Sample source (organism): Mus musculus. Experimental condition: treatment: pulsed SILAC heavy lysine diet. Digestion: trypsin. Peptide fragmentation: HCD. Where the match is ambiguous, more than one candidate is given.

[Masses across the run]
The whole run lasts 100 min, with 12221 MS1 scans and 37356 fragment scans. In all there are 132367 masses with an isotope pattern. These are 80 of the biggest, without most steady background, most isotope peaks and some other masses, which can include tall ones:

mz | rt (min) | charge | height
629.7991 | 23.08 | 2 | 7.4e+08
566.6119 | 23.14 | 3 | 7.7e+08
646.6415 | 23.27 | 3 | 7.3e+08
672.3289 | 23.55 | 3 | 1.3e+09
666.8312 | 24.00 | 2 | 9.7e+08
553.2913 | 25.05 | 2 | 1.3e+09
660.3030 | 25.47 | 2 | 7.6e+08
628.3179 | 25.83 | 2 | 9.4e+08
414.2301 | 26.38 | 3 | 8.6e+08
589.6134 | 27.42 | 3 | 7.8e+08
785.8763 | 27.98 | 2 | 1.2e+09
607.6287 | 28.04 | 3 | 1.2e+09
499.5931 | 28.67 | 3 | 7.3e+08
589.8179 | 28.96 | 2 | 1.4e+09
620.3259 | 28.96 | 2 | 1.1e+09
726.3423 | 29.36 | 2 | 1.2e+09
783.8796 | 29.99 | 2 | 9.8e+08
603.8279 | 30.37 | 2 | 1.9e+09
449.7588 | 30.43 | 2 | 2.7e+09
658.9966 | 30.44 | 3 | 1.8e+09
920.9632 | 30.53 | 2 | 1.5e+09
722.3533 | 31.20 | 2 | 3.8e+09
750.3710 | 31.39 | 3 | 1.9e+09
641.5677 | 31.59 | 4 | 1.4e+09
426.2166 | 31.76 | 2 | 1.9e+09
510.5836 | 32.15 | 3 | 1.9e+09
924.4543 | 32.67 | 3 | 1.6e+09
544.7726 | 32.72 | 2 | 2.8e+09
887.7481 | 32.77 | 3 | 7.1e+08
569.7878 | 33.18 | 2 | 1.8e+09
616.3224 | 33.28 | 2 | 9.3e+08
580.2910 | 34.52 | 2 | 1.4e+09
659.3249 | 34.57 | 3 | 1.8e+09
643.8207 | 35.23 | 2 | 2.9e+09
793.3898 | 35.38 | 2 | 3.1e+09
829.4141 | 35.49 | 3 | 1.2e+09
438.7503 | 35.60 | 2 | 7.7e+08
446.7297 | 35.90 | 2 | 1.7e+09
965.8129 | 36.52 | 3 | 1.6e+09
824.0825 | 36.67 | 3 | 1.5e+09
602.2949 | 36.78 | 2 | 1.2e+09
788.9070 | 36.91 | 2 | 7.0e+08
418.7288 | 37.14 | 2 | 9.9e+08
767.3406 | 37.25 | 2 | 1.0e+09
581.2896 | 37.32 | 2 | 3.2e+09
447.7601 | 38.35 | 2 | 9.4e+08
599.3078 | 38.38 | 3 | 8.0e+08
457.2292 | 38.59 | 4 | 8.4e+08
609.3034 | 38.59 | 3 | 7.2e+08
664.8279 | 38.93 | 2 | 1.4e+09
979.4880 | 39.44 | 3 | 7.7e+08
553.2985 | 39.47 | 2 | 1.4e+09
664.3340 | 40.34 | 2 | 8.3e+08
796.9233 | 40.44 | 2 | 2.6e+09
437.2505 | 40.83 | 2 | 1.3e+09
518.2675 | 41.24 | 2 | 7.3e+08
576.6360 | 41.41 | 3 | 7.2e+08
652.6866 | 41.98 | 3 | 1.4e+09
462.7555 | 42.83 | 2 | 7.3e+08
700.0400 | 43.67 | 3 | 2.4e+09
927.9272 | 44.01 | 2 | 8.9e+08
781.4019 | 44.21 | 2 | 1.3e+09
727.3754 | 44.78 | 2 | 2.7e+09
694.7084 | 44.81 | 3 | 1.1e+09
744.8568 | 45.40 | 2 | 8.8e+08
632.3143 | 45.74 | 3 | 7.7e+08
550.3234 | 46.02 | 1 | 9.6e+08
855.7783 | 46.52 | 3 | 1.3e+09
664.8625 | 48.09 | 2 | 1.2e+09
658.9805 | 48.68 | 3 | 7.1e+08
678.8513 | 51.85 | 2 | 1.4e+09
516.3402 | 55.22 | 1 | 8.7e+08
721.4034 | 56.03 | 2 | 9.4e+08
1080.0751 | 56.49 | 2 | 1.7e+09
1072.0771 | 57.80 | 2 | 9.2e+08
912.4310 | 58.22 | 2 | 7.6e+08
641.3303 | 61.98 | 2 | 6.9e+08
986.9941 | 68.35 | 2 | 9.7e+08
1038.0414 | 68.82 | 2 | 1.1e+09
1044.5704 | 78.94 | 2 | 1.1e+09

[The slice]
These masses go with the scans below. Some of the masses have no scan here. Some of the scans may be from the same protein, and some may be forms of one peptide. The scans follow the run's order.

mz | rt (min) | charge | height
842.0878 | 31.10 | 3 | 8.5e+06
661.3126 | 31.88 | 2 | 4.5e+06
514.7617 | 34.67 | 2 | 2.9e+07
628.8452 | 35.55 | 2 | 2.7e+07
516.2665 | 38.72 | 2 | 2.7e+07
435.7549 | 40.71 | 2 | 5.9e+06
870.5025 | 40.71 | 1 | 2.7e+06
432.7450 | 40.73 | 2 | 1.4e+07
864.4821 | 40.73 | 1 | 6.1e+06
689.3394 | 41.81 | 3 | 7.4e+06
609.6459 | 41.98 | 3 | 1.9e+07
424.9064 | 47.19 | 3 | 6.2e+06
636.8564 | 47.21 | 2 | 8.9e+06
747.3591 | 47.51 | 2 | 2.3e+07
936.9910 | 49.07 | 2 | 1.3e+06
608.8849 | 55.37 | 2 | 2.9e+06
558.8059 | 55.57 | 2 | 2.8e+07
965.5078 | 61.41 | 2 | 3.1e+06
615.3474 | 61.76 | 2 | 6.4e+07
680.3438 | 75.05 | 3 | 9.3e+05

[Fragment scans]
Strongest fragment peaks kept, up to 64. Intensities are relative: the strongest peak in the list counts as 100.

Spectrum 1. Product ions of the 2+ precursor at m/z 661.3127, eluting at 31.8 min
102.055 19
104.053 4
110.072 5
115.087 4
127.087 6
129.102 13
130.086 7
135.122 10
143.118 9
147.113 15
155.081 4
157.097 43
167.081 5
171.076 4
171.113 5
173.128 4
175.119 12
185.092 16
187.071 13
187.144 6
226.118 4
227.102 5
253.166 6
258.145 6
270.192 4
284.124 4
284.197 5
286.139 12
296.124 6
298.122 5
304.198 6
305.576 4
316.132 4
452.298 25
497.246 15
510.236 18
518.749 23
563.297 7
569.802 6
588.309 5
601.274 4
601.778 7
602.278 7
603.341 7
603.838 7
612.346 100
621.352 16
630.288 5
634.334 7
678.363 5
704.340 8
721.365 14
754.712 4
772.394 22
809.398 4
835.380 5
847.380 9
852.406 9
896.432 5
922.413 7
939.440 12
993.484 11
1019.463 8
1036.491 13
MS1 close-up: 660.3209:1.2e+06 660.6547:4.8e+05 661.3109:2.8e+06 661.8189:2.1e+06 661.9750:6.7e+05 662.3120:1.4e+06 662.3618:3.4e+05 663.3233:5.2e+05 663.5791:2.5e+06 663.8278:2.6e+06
Ion assignments:
| m/z | ion |
|---|---|
| 147.11 | y1 |
| 304.20 | y2 |
| 563.30 | y4 |
| 634.33 | y5 |
| 721.37 | y6 |
| 852.41 | y7 |
| 939.44 | y8 |
| 1036.49 | y9 |
| 518.75 | y9++ |
| 157.10 | b2 |
| 286.14 | b3 |
| 130.09 | y1-NH3 |
| 704.34 | y6-NH3 |
| 835.38 | y7-NH3 |
| 922.41 | y8-NH3 |
| 1019.46 | y9-NH3 |
| 510.24 | y9-NH3++ |
| 129.10 | a2 |
| 258.15 | a3 |
| 284.12 | int GEP |
| 298.12 | int PSM-H2O |
| 316.13 | int PSM |
| 102.06 | immonium E |
| 104.05 | immonium M |
Peptide call: VGEPSMSAMQR[Deamidated]K
Chance of being right: 0.80
Could also be: VGEPSMSAMQ[Deamidated]RK (confidence 0.05)
The site of the modification is ambiguous.
Source protein: Alpha-actinin-3 (Actn3, O88990)

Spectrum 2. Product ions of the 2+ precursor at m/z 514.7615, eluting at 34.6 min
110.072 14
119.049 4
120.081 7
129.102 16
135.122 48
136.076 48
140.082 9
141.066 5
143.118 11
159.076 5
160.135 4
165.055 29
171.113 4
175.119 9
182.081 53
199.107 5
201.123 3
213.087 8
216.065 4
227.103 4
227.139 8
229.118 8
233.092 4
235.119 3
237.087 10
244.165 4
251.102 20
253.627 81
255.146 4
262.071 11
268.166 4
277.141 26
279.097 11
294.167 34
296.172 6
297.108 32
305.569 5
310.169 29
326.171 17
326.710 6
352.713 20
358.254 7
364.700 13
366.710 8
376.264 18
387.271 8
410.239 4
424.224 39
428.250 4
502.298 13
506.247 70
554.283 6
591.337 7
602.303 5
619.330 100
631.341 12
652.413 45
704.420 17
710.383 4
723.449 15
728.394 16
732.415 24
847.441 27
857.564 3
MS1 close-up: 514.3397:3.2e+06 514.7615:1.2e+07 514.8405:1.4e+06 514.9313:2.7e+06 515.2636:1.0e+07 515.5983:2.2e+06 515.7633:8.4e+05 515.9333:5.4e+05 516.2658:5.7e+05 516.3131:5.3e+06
Ion assignments:
| m/z | ion |
|---|---|
| 182.08 | y1 |
| 297.11 | y2 |
| 294.17 | b2 |
| 506.25 | b4 |
| 253.63 | b4++ |
| 619.33 | b5 |
| 310.17 | b5++ |
| 732.42 | b6 |
| 366.71 | b6++ |
| 847.44 | b7 |
| 424.22 | b7++ |
| 279.10 | y2-H2O |
| 277.14 | b2-NH3 |
| 602.30 | b5-NH3 |
| 591.34 | a5 |
| 704.42 | a6 |
| 201.12 | int DL-CO |
| 213.09 | int PD |
| 229.12 | int DL |
| 326.17 | int PDL |
| 554.28 | int PDLID |
| 110.07 | immonium H |
| 136.08 | immonium Y |
Peptide call: HRPDLIDY
Chance of being right: 0.95
Source protein: Alpha-actinin-3 (Actn3, O88990) (or a close relative)

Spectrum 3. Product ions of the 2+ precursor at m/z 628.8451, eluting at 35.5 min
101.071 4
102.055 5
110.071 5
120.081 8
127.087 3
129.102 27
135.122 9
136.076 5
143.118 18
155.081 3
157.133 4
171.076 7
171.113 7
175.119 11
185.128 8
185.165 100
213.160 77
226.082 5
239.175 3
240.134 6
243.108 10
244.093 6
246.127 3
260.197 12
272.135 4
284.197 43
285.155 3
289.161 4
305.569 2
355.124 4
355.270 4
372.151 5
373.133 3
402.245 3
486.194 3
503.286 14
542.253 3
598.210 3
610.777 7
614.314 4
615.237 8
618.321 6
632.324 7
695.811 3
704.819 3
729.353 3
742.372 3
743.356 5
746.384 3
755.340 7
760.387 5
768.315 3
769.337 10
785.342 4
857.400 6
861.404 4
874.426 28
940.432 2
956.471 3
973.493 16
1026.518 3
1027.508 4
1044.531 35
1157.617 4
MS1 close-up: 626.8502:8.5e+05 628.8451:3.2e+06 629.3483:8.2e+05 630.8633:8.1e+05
Ion assignments:
| m/z | ion |
|---|---|
| 260.20 | y2 |
| 503.29 | y4 |
| 632.32 | y5 |
| 760.39 | y6 |
| 874.43 | y7 |
| 973.49 | y8 |
| 1044.53 | y9 |
| 1157.62 | y10 |
| 213.16 | b2 |
| 284.20 | b3 |
| 614.31 | y5-H2O |
| 742.37 | y6-H2O |
| 743.36 | y6-NH3 |
| 857.40 | y7-NH3 |
| 956.47 | y8-NH3 |
| 1026.52 | y9-H2O |
| 1027.51 | y9-NH3 |
| 185.17 | a2 |
| 143.12 | int AV-CO |
| 157.13 | int LA-CO |
| 171.11 | int AV |
| 185.13 | int LA |
| 226.08 | int EN-H2O |
| 243.11 | int NQ |
| 244.09 | int EN |
| 285.16 | int AVN |
| 355.12 | int ENE-H2O |
| 372.15 | int NQE |
| 373.13 | int ENE |
| 486.19 | int NQEN |
| 101.07 | immonium Q |
| 102.06 | immonium E |
Peptide call: VLAVNQENEKL
Chance of being right: 0.99
Source protein: Alpha-actinin-3 (Actn3, O88990)

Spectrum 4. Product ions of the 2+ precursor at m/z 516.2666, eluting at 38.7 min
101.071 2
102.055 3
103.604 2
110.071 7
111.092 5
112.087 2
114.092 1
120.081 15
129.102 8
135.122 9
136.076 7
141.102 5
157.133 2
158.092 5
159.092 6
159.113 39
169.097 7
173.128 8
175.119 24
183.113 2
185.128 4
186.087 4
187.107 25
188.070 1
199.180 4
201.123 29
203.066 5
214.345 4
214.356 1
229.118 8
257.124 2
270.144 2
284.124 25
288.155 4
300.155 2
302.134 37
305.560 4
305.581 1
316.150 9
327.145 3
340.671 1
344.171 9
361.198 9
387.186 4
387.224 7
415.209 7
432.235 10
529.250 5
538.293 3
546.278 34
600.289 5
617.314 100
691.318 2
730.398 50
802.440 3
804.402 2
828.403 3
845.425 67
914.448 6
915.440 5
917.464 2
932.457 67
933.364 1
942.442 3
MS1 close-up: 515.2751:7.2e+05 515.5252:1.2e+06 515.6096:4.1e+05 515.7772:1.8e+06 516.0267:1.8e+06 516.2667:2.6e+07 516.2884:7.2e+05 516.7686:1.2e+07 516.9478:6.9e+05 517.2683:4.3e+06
Ion assignments:
| m/z | ion |
|---|---|
| 175.12 | y1 |
| 361.20 | y2 |
| 432.24 | y3 |
| 546.28 | y4 |
| 617.31 | y5 |
| 730.40 | y6 |
| 845.43 | y7 |
| 932.46 | y8 |
| 187.11 | b2 |
| 302.13 | b3 |
| 158.09 | y1-NH3 |
| 344.17 | y2-NH3 |
| 415.21 | y3-NH3 |
| 529.25 | y4-NH3 |
| 828.40 | y7-NH3 |
| 914.45 | y8-H2O |
| 169.10 | b2-H2O |
| 284.12 | b3-H2O |
| 159.11 | a2 |
| 157.13 | int IA-CO |
| 185.13 | int IA |
| 186.09 | int AN |
| 201.12 | int DI-CO |
| 203.07 | int SD |
| 229.12 | int DI |
| 257.12 | int ANA |
| 300.16 | int DIA |
| 316.15 | int SDI |
| 387.19 | int SDIA |
| 112.09 | immonium R-NH3 |
| 159.09 | immonium W |
Peptide call: VSDIANAWR
Chance of being right: 0.99
Source protein: Alpha-actinin-3 (Actn3, O88990)

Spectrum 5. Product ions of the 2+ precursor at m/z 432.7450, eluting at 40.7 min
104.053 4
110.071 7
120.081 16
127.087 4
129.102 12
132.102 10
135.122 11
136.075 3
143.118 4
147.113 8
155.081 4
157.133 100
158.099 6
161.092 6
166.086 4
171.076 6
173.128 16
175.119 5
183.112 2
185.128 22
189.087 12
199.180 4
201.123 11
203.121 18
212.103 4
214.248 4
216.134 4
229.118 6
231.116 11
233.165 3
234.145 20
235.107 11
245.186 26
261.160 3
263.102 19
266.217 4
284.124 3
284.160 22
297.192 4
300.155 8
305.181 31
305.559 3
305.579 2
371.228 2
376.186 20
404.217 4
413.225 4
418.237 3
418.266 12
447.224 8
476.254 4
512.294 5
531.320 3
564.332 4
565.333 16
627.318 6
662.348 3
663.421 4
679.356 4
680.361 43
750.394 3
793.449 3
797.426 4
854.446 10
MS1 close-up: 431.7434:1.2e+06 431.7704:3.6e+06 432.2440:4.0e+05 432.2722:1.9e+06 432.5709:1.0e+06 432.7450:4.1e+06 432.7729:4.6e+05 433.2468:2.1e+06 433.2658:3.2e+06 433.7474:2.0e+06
Ion assignments:
| m/z | ion |
|---|---|
| 147.11 | y1 |
| 234.15 | y2 |
| 305.18 | y3 |
| 418.27 | y4 |
| 565.33 | y5 |
| 680.36 | y6 |
| 793.45 | y7 |
| 185.13 | b2 |
| 300.16 | b3 |
| 447.22 | b4 |
| 129.10 | y1-H2O |
| 216.13 | y2-H2O |
| 201.12 | y4-NH3++ |
| 662.35 | y6-H2O |
| 157.13 | a2 |
| 229.12 | int LD |
| 233.17 | int FI-CO |
| 235.11 | int DF-CO |
| 261.16 | int FI |
| 263.10 | int DF |
| 376.19 | int LDF |
| 120.08 | immonium F |
Peptide call: ALDFIASK
Chance of being right: 0.99
Source protein: Alpha-actinin-3 (Actn3, O88990) (or a close relative)

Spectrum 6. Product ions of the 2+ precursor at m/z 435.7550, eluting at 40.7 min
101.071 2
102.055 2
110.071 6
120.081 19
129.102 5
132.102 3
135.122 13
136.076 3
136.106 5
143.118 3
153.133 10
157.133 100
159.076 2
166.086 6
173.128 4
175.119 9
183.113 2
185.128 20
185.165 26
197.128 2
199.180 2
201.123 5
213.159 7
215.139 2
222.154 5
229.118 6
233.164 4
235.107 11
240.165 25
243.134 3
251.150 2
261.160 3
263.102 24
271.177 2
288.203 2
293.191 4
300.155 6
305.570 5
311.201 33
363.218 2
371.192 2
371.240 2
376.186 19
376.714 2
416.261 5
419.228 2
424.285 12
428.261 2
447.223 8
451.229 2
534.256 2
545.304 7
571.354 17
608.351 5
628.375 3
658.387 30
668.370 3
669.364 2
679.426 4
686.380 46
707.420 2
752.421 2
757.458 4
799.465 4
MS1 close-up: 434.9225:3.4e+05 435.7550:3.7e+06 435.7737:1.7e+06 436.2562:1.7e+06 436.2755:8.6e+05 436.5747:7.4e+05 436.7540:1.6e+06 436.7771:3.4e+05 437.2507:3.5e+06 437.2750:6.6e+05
Relative to scan 5, the neutral mass is about 6.02 Da heavier. Recurring here: scan 5's b2, b3 and b4. Shifted by that mass: that scan's y1 to 153.13, y2 to 240.17, y3 to 311.20, y4 to 424.29, y5 to 571.35.
Ion assignments:
| m/z | ion |
|---|---|
| 153.13 | y1 |
| 240.17 | y2 |
| 311.20 | y3 |
| 424.29 | y4 |
| 571.35 | y5 |
| 686.38 | y6 |
| 799.47 | y7 |
| 185.13 | b2 |
| 300.16 | b3 |
| 447.22 | b4 |
| 135.12 | y1-H2O |
| 136.11 | y1-NH3 |
| 222.15 | y2-H2O |
| 293.19 | y3-H2O |
| 668.37 | y6-H2O |
| 157.13 | a2 |
| 419.23 | a4 |
| 159.08 | int AS |
| 201.12 | int LD-CO |
| 229.12 | int LD |
| 233.16 | int FI-CO |
| 235.11 | int DF-CO |
| 261.16 | int FI |
| 263.10 | int DF |
| 376.19 | int LDF |
| 120.08 | immonium F |
Peptide call: ALDFIASK[Label:13C(6)]
Chance of being right: 0.99
Source protein: Alpha-actinin-3 (Actn3, O88990) (or a close relative)

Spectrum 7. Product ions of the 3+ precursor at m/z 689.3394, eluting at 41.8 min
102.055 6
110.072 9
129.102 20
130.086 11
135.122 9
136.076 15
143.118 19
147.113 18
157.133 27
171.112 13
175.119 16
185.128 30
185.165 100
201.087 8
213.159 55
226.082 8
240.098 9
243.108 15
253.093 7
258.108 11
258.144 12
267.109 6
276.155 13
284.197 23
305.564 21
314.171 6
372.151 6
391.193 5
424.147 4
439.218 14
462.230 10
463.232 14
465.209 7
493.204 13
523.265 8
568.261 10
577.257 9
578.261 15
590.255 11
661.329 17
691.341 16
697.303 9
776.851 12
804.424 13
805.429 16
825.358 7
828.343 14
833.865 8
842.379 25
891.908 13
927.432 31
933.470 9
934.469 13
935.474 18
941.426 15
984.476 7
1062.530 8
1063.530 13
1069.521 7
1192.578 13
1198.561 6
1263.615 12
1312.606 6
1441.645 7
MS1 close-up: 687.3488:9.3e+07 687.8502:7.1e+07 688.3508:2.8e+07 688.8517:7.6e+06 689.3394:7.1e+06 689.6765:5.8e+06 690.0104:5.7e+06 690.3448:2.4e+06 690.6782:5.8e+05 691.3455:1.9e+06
Relative to scan 3, the neutral mass is about 809.32 Da heavier. Recurring here: that scan's b2 and b3. Shifted by that mass: that scan's y2 to 1069.52 (y8 here), y4 to 1312.61 (y10 here), y5 to 1441.65 (y11 here).
Ion assignments:
| m/z | ion |
|---|---|
| 147.11 | y1 |
| 276.16 | y2 |
| 439.22 | y3 |
| 568.26 | y4 |
| 697.30 | y5 |
| 828.34 | y6 |
| 941.43 | y7 |
| 1069.52 | y8 |
| 1198.56 | y9 |
| 1312.61 | y10 |
| 1441.65 | y11 |
| 842.38 | y13++ |
| 891.91 | y14++ |
| 927.43 | y15++ |
| 213.16 | b2 |
| 284.20 | b3 |
| 129.10 | y1-H2O |
| 130.09 | y1-NH3 |
| 258.14 | y2-H2O |
| 776.85 | y12-NH3++ |
| 833.87 | y13-NH3++ |
| 185.17 | a2 |
| 143.12 | int AV-CO |
| 157.13 | int LA-CO |
| 171.11 | int AV |
| 185.13 | int LA |
| 240.10 | int QE-H2O |
| 243.11 | int NQ |
| 258.11 | int QE |
| 372.15 | int NQE |
| 102.06 | immonium E |
| 136.08 | immonium Y |
Peptide call: VLAVNQENEKLMEEYEK
Chance of being right: 0.99
Source protein: Alpha-actinin-3 (Actn3, O88990)

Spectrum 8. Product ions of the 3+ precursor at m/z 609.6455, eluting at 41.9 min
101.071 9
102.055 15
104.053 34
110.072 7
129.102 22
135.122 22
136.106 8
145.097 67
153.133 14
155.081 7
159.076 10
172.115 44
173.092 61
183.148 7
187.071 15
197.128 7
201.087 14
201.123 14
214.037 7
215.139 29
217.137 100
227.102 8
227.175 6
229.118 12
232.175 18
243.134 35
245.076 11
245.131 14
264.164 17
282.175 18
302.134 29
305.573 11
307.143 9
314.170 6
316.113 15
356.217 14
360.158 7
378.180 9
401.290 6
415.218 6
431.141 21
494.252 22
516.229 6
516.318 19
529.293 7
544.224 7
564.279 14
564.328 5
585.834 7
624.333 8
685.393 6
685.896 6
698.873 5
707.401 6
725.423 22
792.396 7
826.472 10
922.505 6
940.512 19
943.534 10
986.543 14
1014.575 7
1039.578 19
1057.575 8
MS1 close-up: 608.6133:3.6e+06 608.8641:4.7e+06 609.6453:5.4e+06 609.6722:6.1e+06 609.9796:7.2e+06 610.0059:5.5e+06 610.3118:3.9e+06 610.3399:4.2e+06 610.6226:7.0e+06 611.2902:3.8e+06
Ion assignments:
| m/z | ion |
|---|---|
| 153.13 | y1 |
| 282.18 | y2 |
| 494.25 | y4 |
| 725.42 | y6 |
| 826.47 | y7 |
| 940.51 | y8 |
| 1039.58 | y9 |
| 698.87 | y12++ |
| 245.13 | b2 |
| 360.16 | b3 |
| 135.12 | y1-H2O |
| 136.11 | y1-NH3 |
| 264.16 | y2-H2O |
| 922.51 | y8-H2O |
| 217.14 | a2 |
| 316.11 | int DAE |
| 431.14 | int DAED |
| 102.06 | immonium E |
| 104.05 | immonium M |
Peptide call: MLDAEDIVNTPK[Label:13C(6)]PDEK[Label:13C(6)]
Chance of being right: 0.99
Source protein: Alpha-actinin-3 (Actn3, O88990)

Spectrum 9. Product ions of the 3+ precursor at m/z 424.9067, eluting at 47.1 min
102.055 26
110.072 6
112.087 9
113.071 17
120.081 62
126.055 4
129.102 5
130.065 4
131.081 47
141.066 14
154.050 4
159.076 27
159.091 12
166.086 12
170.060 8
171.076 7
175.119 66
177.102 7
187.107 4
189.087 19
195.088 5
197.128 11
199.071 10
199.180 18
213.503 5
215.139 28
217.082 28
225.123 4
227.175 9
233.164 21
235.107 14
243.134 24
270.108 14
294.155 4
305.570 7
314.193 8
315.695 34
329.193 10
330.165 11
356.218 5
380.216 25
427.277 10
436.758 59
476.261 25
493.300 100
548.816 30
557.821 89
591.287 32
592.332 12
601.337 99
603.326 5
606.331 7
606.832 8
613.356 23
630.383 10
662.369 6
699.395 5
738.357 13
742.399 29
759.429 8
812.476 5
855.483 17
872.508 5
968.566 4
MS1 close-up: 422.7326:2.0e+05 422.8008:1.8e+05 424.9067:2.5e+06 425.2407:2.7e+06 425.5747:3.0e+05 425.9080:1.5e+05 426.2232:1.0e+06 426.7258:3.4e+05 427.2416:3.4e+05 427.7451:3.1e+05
Ion assignments:
| m/z | ion |
|---|---|
| 175.12 | y1 |
| 630.38 | y4 |
| 315.70 | y4++ |
| 759.43 | y5 |
| 380.22 | y5++ |
| 872.51 | y6 |
| 436.76 | y6++ |
| 493.30 | y7++ |
| 557.82 | y8++ |
| 601.34 | y9++ |
| 159.08 | b2 |
| 314.19 | y2-NH3 |
| 427.28 | y3-NH3 |
| 613.36 | y4-NH3 |
| 742.40 | y5-NH3 |
| 855.48 | y6-NH3 |
| 968.57 | y7-NH3 |
| 548.82 | y8-H2O++ |
| 592.33 | y9-H2O++ |
| 141.07 | b2-H2O |
| 270.11 | b3-H2O |
| 131.08 | a2 |
| 189.09 | int SE-CO |
| 199.07 | int SE-H2O |
| 199.18 | int LL-CO |
| 215.14 | int EL-CO |
| 217.08 | int SE |
| 225.12 | int EL-H2O |
| 227.18 | int LL |
| 243.13 | int EL |
| 330.17 | int SEL |
| 356.22 | int ELL |
| 102.06 | immonium E |
| 112.09 | immonium R-NH3 |
| 159.09 | immonium W |
Peptide call: ASELLEWIRR
Chance of being right: 0.99
Source protein: Alpha-actinin-3 (Actn3, O88990) (or a close relative)

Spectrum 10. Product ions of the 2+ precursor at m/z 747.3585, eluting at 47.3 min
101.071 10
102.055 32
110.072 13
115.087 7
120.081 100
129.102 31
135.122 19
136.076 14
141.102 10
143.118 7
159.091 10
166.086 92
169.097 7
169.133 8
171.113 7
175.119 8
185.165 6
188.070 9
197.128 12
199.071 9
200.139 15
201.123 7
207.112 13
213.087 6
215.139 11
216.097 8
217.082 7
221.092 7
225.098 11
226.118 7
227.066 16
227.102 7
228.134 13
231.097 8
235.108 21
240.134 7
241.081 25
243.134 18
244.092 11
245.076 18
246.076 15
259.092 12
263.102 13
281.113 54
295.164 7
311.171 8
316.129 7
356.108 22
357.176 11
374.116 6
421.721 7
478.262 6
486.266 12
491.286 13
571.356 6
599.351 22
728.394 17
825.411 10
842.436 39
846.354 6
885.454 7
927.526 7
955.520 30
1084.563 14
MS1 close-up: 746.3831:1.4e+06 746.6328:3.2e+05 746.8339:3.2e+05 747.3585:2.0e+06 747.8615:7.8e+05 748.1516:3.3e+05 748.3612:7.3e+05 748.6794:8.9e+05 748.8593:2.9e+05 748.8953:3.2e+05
Ion assignments:
| m/z | ion |
|---|---|
| 166.09 | y1 |
| 281.11 | y2 |
| 200.14 | b2 |
| 486.27 | b5 |
| 599.35 | b6 |
| 728.39 | b7 |
| 842.44 | b8 |
| 421.72 | b8++ |
| 955.52 | b9 |
| 478.26 | b9++ |
| 1084.56 | b10 |
| 263.10 | y2-H2O |
| 240.13 | b3-NH3 |
| 825.41 | b8-NH3 |
| 571.36 | a6 |
| 927.53 | a9 |
| 215.14 | int IE-CO |
| 216.10 | int EN-CO |
| 217.08 | int ED-CO |
| 227.07 | int ED-H2O |
| 228.13 | int NI |
| 231.10 | int EE-CO |
| 241.08 | int EE-H2O |
| 243.13 | int IE |
| 244.09 | int EN |
| 245.08 | int ED |
| 259.09 | int EE |
| 357.18 | int IEN |
| 101.07 | immonium Q |
| 102.06 | immonium E |
| 120.08 | immonium F |
Peptide call: KAGTQIENIEEDF
Chance of being right: 0.99
Source protein: Alpha-actinin-3 (Actn3, O88990) (or a close relative)

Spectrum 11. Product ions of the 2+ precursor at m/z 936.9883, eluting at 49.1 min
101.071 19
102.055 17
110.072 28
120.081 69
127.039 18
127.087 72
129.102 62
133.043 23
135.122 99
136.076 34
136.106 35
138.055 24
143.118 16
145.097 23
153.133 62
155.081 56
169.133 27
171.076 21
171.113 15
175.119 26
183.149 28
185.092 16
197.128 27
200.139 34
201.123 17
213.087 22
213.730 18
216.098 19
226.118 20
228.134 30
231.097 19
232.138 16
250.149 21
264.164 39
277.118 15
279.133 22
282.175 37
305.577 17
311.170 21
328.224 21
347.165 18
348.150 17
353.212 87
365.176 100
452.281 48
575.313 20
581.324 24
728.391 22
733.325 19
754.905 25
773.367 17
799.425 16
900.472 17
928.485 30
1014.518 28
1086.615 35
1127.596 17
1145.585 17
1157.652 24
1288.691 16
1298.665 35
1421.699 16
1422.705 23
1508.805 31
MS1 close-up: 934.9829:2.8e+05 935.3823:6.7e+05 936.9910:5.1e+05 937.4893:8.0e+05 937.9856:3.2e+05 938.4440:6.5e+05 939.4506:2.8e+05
Ion assignments:
| m/z | ion |
|---|---|
| 153.13 | y1 |
| 282.18 | y2 |
| 353.21 | y3 |
| 452.28 | y4 |
| 581.32 | y5 |
| 728.39 | y6 |
| 799.43 | y7 |
| 900.47 | y8 |
| 1014.52 | y9 |
| 1127.60 | y10 |
| 1298.67 | y12 |
| 1508.81 | y14 |
| 754.91 | y14++ |
| 250.15 | b2 |
| 365.18 | b3 |
| 575.31 | b5 |
| 1145.59 | b11 |
| 1421.70 | b13 |
| 135.12 | y1-H2O |
| 136.11 | y1-NH3 |
| 264.16 | y2-H2O |
| 232.14 | b2-H2O |
| 347.17 | b3-H2O |
| 348.15 | b3-NH3 |
| 928.49 | precursor-NH3++ |
| 143.12 | int IG-CO |
| 171.11 | int IG |
| 185.09 | int DP-CO |
| 200.14 | int NL-CO |
| 213.09 | int DP |
| 216.10 | int NT |
| 228.13 | int NL |
| 277.12 | int FE |
| 102.06 | immonium E |
| 120.08 | immonium F |
| 1422.71 | b13 M+1 |
Peptide call: K[Label:13C(6)]DDPIGNLNTAFEVAEK[Label:13C(6)]
Chance of being right: 0.99
Source protein: Alpha-actinin-3 (Actn3, O88990)

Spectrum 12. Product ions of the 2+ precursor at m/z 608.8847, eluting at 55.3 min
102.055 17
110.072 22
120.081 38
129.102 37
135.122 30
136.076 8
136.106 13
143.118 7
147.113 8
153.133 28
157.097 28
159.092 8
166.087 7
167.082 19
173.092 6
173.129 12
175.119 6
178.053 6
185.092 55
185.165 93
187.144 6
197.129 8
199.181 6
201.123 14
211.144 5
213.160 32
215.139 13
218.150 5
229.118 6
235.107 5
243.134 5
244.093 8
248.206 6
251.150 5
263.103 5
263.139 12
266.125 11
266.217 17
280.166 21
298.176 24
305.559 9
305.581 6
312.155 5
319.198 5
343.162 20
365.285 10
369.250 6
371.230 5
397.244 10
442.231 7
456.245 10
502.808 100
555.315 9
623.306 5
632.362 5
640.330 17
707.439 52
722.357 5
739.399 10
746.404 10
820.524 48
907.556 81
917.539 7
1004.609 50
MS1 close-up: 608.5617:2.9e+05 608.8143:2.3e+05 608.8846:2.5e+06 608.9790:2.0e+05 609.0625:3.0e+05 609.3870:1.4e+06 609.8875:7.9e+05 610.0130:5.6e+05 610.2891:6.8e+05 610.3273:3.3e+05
Ion assignments:
| m/z | ion |
|---|---|
| 153.13 | y1 |
| 266.22 | y2 |
| 365.29 | y3 |
| 707.44 | y6 |
| 820.52 | y7 |
| 907.56 | y8 |
| 1004.61 | y9 |
| 502.81 | y9++ |
| 213.16 | b2 |
| 397.24 | b4 |
| 135.12 | y1-H2O |
| 136.11 | y1-NH3 |
| 248.21 | y2-H2O |
| 185.17 | a2 |
| 369.25 | a4 |
| 157.10 | int PS-CO |
| 167.08 | int PS-H2O |
| 173.13 | int SI-CO |
| 185.09 | int PS |
| 201.12 | int SI |
| 211.14 | int LP |
| 229.12 | int EV |
| 244.09 | int NE |
| 280.17 | int LPS-H2O |
| 298.18 | int LPS |
| 343.16 | int VNE |
| 442.23 | int VNEV |
| 456.25 | int IVNE |
| 640.33 | int PSIVNE |
| 102.06 | immonium E |
Peptide call: VLPSIVNEVLK[Label:13C(6)]
Chance of being right: 0.99
Source protein: Prohibitin-2 (Phb2, O35129)

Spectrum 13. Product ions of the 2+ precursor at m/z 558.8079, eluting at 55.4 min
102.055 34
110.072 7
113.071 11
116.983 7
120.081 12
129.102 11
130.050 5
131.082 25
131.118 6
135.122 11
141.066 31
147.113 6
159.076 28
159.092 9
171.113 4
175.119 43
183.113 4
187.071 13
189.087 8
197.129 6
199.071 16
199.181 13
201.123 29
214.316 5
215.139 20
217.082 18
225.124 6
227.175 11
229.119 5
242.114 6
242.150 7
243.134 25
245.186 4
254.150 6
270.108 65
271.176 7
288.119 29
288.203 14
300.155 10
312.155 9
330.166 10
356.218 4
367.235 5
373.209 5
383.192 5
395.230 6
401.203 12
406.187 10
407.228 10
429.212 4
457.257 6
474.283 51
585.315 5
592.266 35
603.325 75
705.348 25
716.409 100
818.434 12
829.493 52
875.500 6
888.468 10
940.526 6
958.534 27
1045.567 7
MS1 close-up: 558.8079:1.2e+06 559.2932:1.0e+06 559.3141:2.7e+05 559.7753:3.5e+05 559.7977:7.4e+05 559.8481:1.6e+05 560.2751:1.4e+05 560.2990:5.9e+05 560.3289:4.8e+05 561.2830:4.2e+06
Against scan 9, this peptide measures about 156.10 Da lighter. The peaks in common include that scan's b2 and y1. Moved by the same mass: scan 9's y4 to 474.28 (y3 here), y5 to 603.33 (y4 here), y6 to 716.41 (y5 here).
Ion assignments:
| m/z | ion |
|---|---|
| 175.12 | y1 |
| 288.20 | y2 |
| 474.28 | y3 |
| 603.33 | y4 |
| 716.41 | y5 |
| 829.49 | y6 |
| 958.53 | y7 |
| 1045.57 | y8 |
| 159.08 | b2 |
| 288.12 | b3 |
| 401.20 | b4 |
| 271.18 | y2-NH3 |
| 457.26 | y3-NH3 |
| 585.32 | y4-H2O |
| 940.53 | y7-H2O |
| 141.07 | b2-H2O |
| 270.11 | b3-H2O |
| 383.19 | b4-H2O |
| 131.08 | a2 |
| 373.21 | a4 |
| 189.09 | int SE-CO |
| 199.07 | int SE-H2O |
| 199.18 | int LL-CO |
| 215.14 | int EL-CO |
| 217.08 | int SE |
| 225.12 | int EL-H2O |
| 227.18 | int LL |
| 243.13 | int EL |
| 312.16 | int SEL-H2O |
| 330.17 | int SEL |
| 356.22 | int ELL |
| 429.21 | int LEW |
| 102.06 | immonium E |
| 159.09 | immonium W |
Peptide call: ASELLEWIR
Chance of being right: 0.99
Source protein: Alpha-actinin-3 (Actn3, O88990) (or a close relative)

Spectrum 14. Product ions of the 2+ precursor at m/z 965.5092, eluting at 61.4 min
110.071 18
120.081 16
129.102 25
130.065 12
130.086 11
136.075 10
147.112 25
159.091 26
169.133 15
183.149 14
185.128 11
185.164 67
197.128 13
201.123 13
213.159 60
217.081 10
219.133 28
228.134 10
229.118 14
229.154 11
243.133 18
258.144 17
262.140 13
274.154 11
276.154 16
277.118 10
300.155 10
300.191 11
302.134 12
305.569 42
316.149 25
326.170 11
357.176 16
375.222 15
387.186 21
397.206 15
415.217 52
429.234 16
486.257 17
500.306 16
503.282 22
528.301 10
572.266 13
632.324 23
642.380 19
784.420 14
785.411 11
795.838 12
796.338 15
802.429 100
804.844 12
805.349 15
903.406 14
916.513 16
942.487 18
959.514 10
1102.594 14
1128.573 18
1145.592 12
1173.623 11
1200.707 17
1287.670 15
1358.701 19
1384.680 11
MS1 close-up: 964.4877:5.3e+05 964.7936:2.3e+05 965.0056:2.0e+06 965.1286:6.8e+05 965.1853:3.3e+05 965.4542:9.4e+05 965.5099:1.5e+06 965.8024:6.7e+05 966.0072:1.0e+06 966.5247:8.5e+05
Ion assignments:
| m/z | ion |
|---|---|
| 147.11 | y1 |
| 276.15 | y2 |
| 375.22 | y3 |
| 959.51 | y8 |
| 1145.59 | y9 |
| 213.16 | b2 |
| 300.19 | b3 |
| 415.22 | b4 |
| 528.30 | b5 |
| 784.42 | b8 |
| 129.10 | y1-H2O |
| 130.09 | y1-NH3 |
| 258.14 | y2-H2O |
| 486.26 | y4-H2O |
| 942.49 | y8-NH3 |
| 1128.57 | y9-NH3 |
| 1384.68 | y12-NH3 |
| 397.21 | b4-H2O |
| 185.16 | a2 |
| 500.31 | a5 |
| 300.16 | int DIA |
| 302.13 | int VSD |
| 316.15 | int SDI |
| 387.19 | int SDIA |
| 159.09 | immonium W |
Peptide call: LVSDIANAWRGLEQ[Deamidated]VEK with an M+1 precursor
Chance of being right: 0.85
Could also be: LVSDIAN[Deamidated]AWRGLEQVEK with an M+1 precursor (confidence 0.05)
Source protein: Alpha-actinin-3 (Actn3, O88990)

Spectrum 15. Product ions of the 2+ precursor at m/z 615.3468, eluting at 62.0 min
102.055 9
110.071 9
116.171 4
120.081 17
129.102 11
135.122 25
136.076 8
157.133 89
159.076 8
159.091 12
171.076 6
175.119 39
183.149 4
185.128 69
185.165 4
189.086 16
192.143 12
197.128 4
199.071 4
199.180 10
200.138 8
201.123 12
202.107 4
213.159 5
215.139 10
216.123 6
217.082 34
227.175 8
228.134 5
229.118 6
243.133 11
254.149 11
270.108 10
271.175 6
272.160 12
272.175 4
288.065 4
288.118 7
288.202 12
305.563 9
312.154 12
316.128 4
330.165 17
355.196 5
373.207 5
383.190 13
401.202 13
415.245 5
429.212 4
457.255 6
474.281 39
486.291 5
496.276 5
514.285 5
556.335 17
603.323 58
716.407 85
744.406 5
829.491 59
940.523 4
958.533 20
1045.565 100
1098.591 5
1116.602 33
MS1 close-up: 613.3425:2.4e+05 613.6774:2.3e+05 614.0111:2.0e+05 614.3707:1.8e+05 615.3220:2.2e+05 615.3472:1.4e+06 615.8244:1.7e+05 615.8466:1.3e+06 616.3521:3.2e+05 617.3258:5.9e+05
Against scan 13, the neutral mass is about 113.08 Da heavier. The peaks in common include that scan's y1, y2, y3, y4, y5, y6, y7 and y8. Shifted by that mass: scan 13's b2 to 272.16 (b3 here), b3 to 401.20 (b4 here), b4 to 514.29 (b5 here).
Ion assignments:
| m/z | ion |
|---|---|
| 175.12 | y1 |
| 288.20 | y2 |
| 474.28 | y3 |
| 603.32 | y4 |
| 716.41 | y5 |
| 829.49 | y6 |
| 415.25 | y6++ |
| 958.53 | y7 |
| 1045.57 | y8 |
| 1116.60 | y9 |
| 185.13 | b2 |
| 272.16 | b3 |
| 401.20 | b4 |
| 514.29 | b5 |
| 271.18 | y2-NH3 |
| 457.26 | y3-NH3 |
| 940.52 | y7-H2O |
| 1098.59 | y9-H2O |
| 254.15 | b3-H2O |
| 383.19 | b4-H2O |
| 496.28 | b5-H2O |
| 157.13 | a2 |
| 373.21 | a4 |
| 486.29 | a5 |
| 159.08 | int AS |
| 189.09 | int SE-CO |
| 199.07 | int SE-H2O |
| 199.18 | int LL-CO |
| 215.14 | int EL-CO |
| 217.08 | int SE |
| 227.18 | int LL |
| 243.13 | int EL |
| 270.11 | int ASE-H2O |
| 288.12 | int ASE |
| 312.15 | int SEL-H2O |
| 316.13 | int EW |
| 330.17 | int SEL |
| 429.21 | int LEW |
| 102.06 | immonium E |
| 159.09 | immonium W |
Peptide call: LASELLEWIR
Chance of being right: 0.99
Source protein: Alpha-actinin-3 (Actn3, O88990) (or a close relative)

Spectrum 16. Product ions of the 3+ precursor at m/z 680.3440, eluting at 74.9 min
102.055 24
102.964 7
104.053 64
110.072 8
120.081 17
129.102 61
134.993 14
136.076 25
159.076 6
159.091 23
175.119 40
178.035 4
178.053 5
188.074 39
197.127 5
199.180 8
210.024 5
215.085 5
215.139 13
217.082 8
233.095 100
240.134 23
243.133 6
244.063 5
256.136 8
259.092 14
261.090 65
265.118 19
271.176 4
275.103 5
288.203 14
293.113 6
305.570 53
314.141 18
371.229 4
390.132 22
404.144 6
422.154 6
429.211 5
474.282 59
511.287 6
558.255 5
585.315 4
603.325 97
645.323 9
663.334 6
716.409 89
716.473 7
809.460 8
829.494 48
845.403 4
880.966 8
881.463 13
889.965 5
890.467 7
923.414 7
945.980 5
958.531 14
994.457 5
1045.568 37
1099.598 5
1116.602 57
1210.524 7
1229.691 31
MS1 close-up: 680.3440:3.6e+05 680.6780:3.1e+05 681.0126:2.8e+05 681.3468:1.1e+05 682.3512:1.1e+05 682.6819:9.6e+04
Against scan 15, the neutral mass is about 809.33 Da heavier. Recurring here: that scan's y2, y3, y4, y5, y6, y7, y8 and y9. Shifted by that mass: that scan's b2 to 994.46 (b8 here), b4 to 1210.52 (b10 here).
Ion assignments:
| m/z | ion |
|---|---|
| 175.12 | y1 |
| 288.20 | y2 |
| 474.28 | y3 |
| 603.33 | y4 |
| 716.41 | y5 |
| 829.49 | y6 |
| 958.53 | y7 |
| 1045.57 | y8 |
| 1116.60 | y9 |
| 1229.69 | y10 |
| 889.97 | y14++ |
| 261.09 | b2 |
| 390.13 | b3 |
| 923.41 | b7 |
| 994.46 | b8 |
| 1210.52 | b10 |
| 271.18 | y2-NH3 |
| 585.32 | y4-H2O |
| 880.97 | y14-H2O++ |
| 881.46 | y14-NH3++ |
| 945.98 | y15-NH3++ |
| 233.10 | a2 |
| 159.08 | int AS |
| 215.14 | int EL-CO |
| 217.08 | int SE |
| 243.13 | int EL |
| 259.09 | int EE |
| 265.12 | int EY-CO |
| 275.10 | int EY-H2O |
| 293.11 | int EY |
| 371.23 | int EKL |
| 404.14 | int EEY-H2O |
| 422.15 | int EEY |
| 429.21 | int LEW |
| 102.06 | immonium E |
| 104.05 | immonium M |
| 136.08 | immonium Y |
| 159.09 | immonium W |
| 890.47 | y14++ M+1 |
Peptide call: MEEYEKLASELLEWIR
Chance of being right: 0.99
Source protein: Alpha-actinin-3 (Actn3, O88990)

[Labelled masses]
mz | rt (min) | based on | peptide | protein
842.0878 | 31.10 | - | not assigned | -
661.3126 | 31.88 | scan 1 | VGEPSMSAMQR[Deamidated]K (site uncertain) | Actn3
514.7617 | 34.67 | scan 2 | HRPDLIDY | Actn3 (or a close relative)
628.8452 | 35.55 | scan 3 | VLAVNQENEKL | Actn3
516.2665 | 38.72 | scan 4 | VSDIANAWR | Actn3
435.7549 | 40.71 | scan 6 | ALDFIASK[Label:13C(6)] | Actn3 (or a close relative)
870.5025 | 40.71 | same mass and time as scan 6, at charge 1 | ALDFIASK[Label:13C(6)] | Actn3 (or a close relative)
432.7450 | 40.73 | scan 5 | ALDFIASK | Actn3 (or a close relative)
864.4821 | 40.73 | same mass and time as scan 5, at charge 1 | ALDFIASK | Actn3 (or a close relative)
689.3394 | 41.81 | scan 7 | VLAVNQENEKLMEEYEK | Actn3
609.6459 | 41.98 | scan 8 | MLDAEDIVNTPK[Label:13C(6)]PDEK[Label:13C(6)] | Actn3
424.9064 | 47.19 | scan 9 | ASELLEWIRR | Actn3 (or a close relative)
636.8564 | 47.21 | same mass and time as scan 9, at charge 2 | ASELLEWIRR | Actn3 (or a close relative)
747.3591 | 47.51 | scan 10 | KAGTQIENIEEDF | Actn3 (or a close relative)
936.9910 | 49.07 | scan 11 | K[Label:13C(6)]DDPIGNLNTAFEVAEK[Label:13C(6)] | Actn3
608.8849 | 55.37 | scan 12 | VLPSIVNEVLK[Label:13C(6)] | Phb2
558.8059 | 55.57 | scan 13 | ASELLEWIR | Actn3 (or a close relative)
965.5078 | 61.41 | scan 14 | LVSDIANAWRGLEQ[Deamidated]VEK with an M+1 precursor | Actn3
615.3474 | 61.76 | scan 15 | LASELLEWIR | Actn3 (or a close relative)
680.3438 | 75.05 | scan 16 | MEEYEKLASELLEWIR | Actn3

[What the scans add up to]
- Scans 1, 2, 3, 4, 5, 6, 7, 8, 9, 10, 11, 13, 14, 15 and 16: 14 peptides of Alpha-actinin-3 (Actn3, O88990). These scans cover residues 60-72, 109-116, 199-206, 211-227, 234-249, 278-305, 314-325 and 373-389 of its 900 residues. 6 of the peptides could also come from a close relative.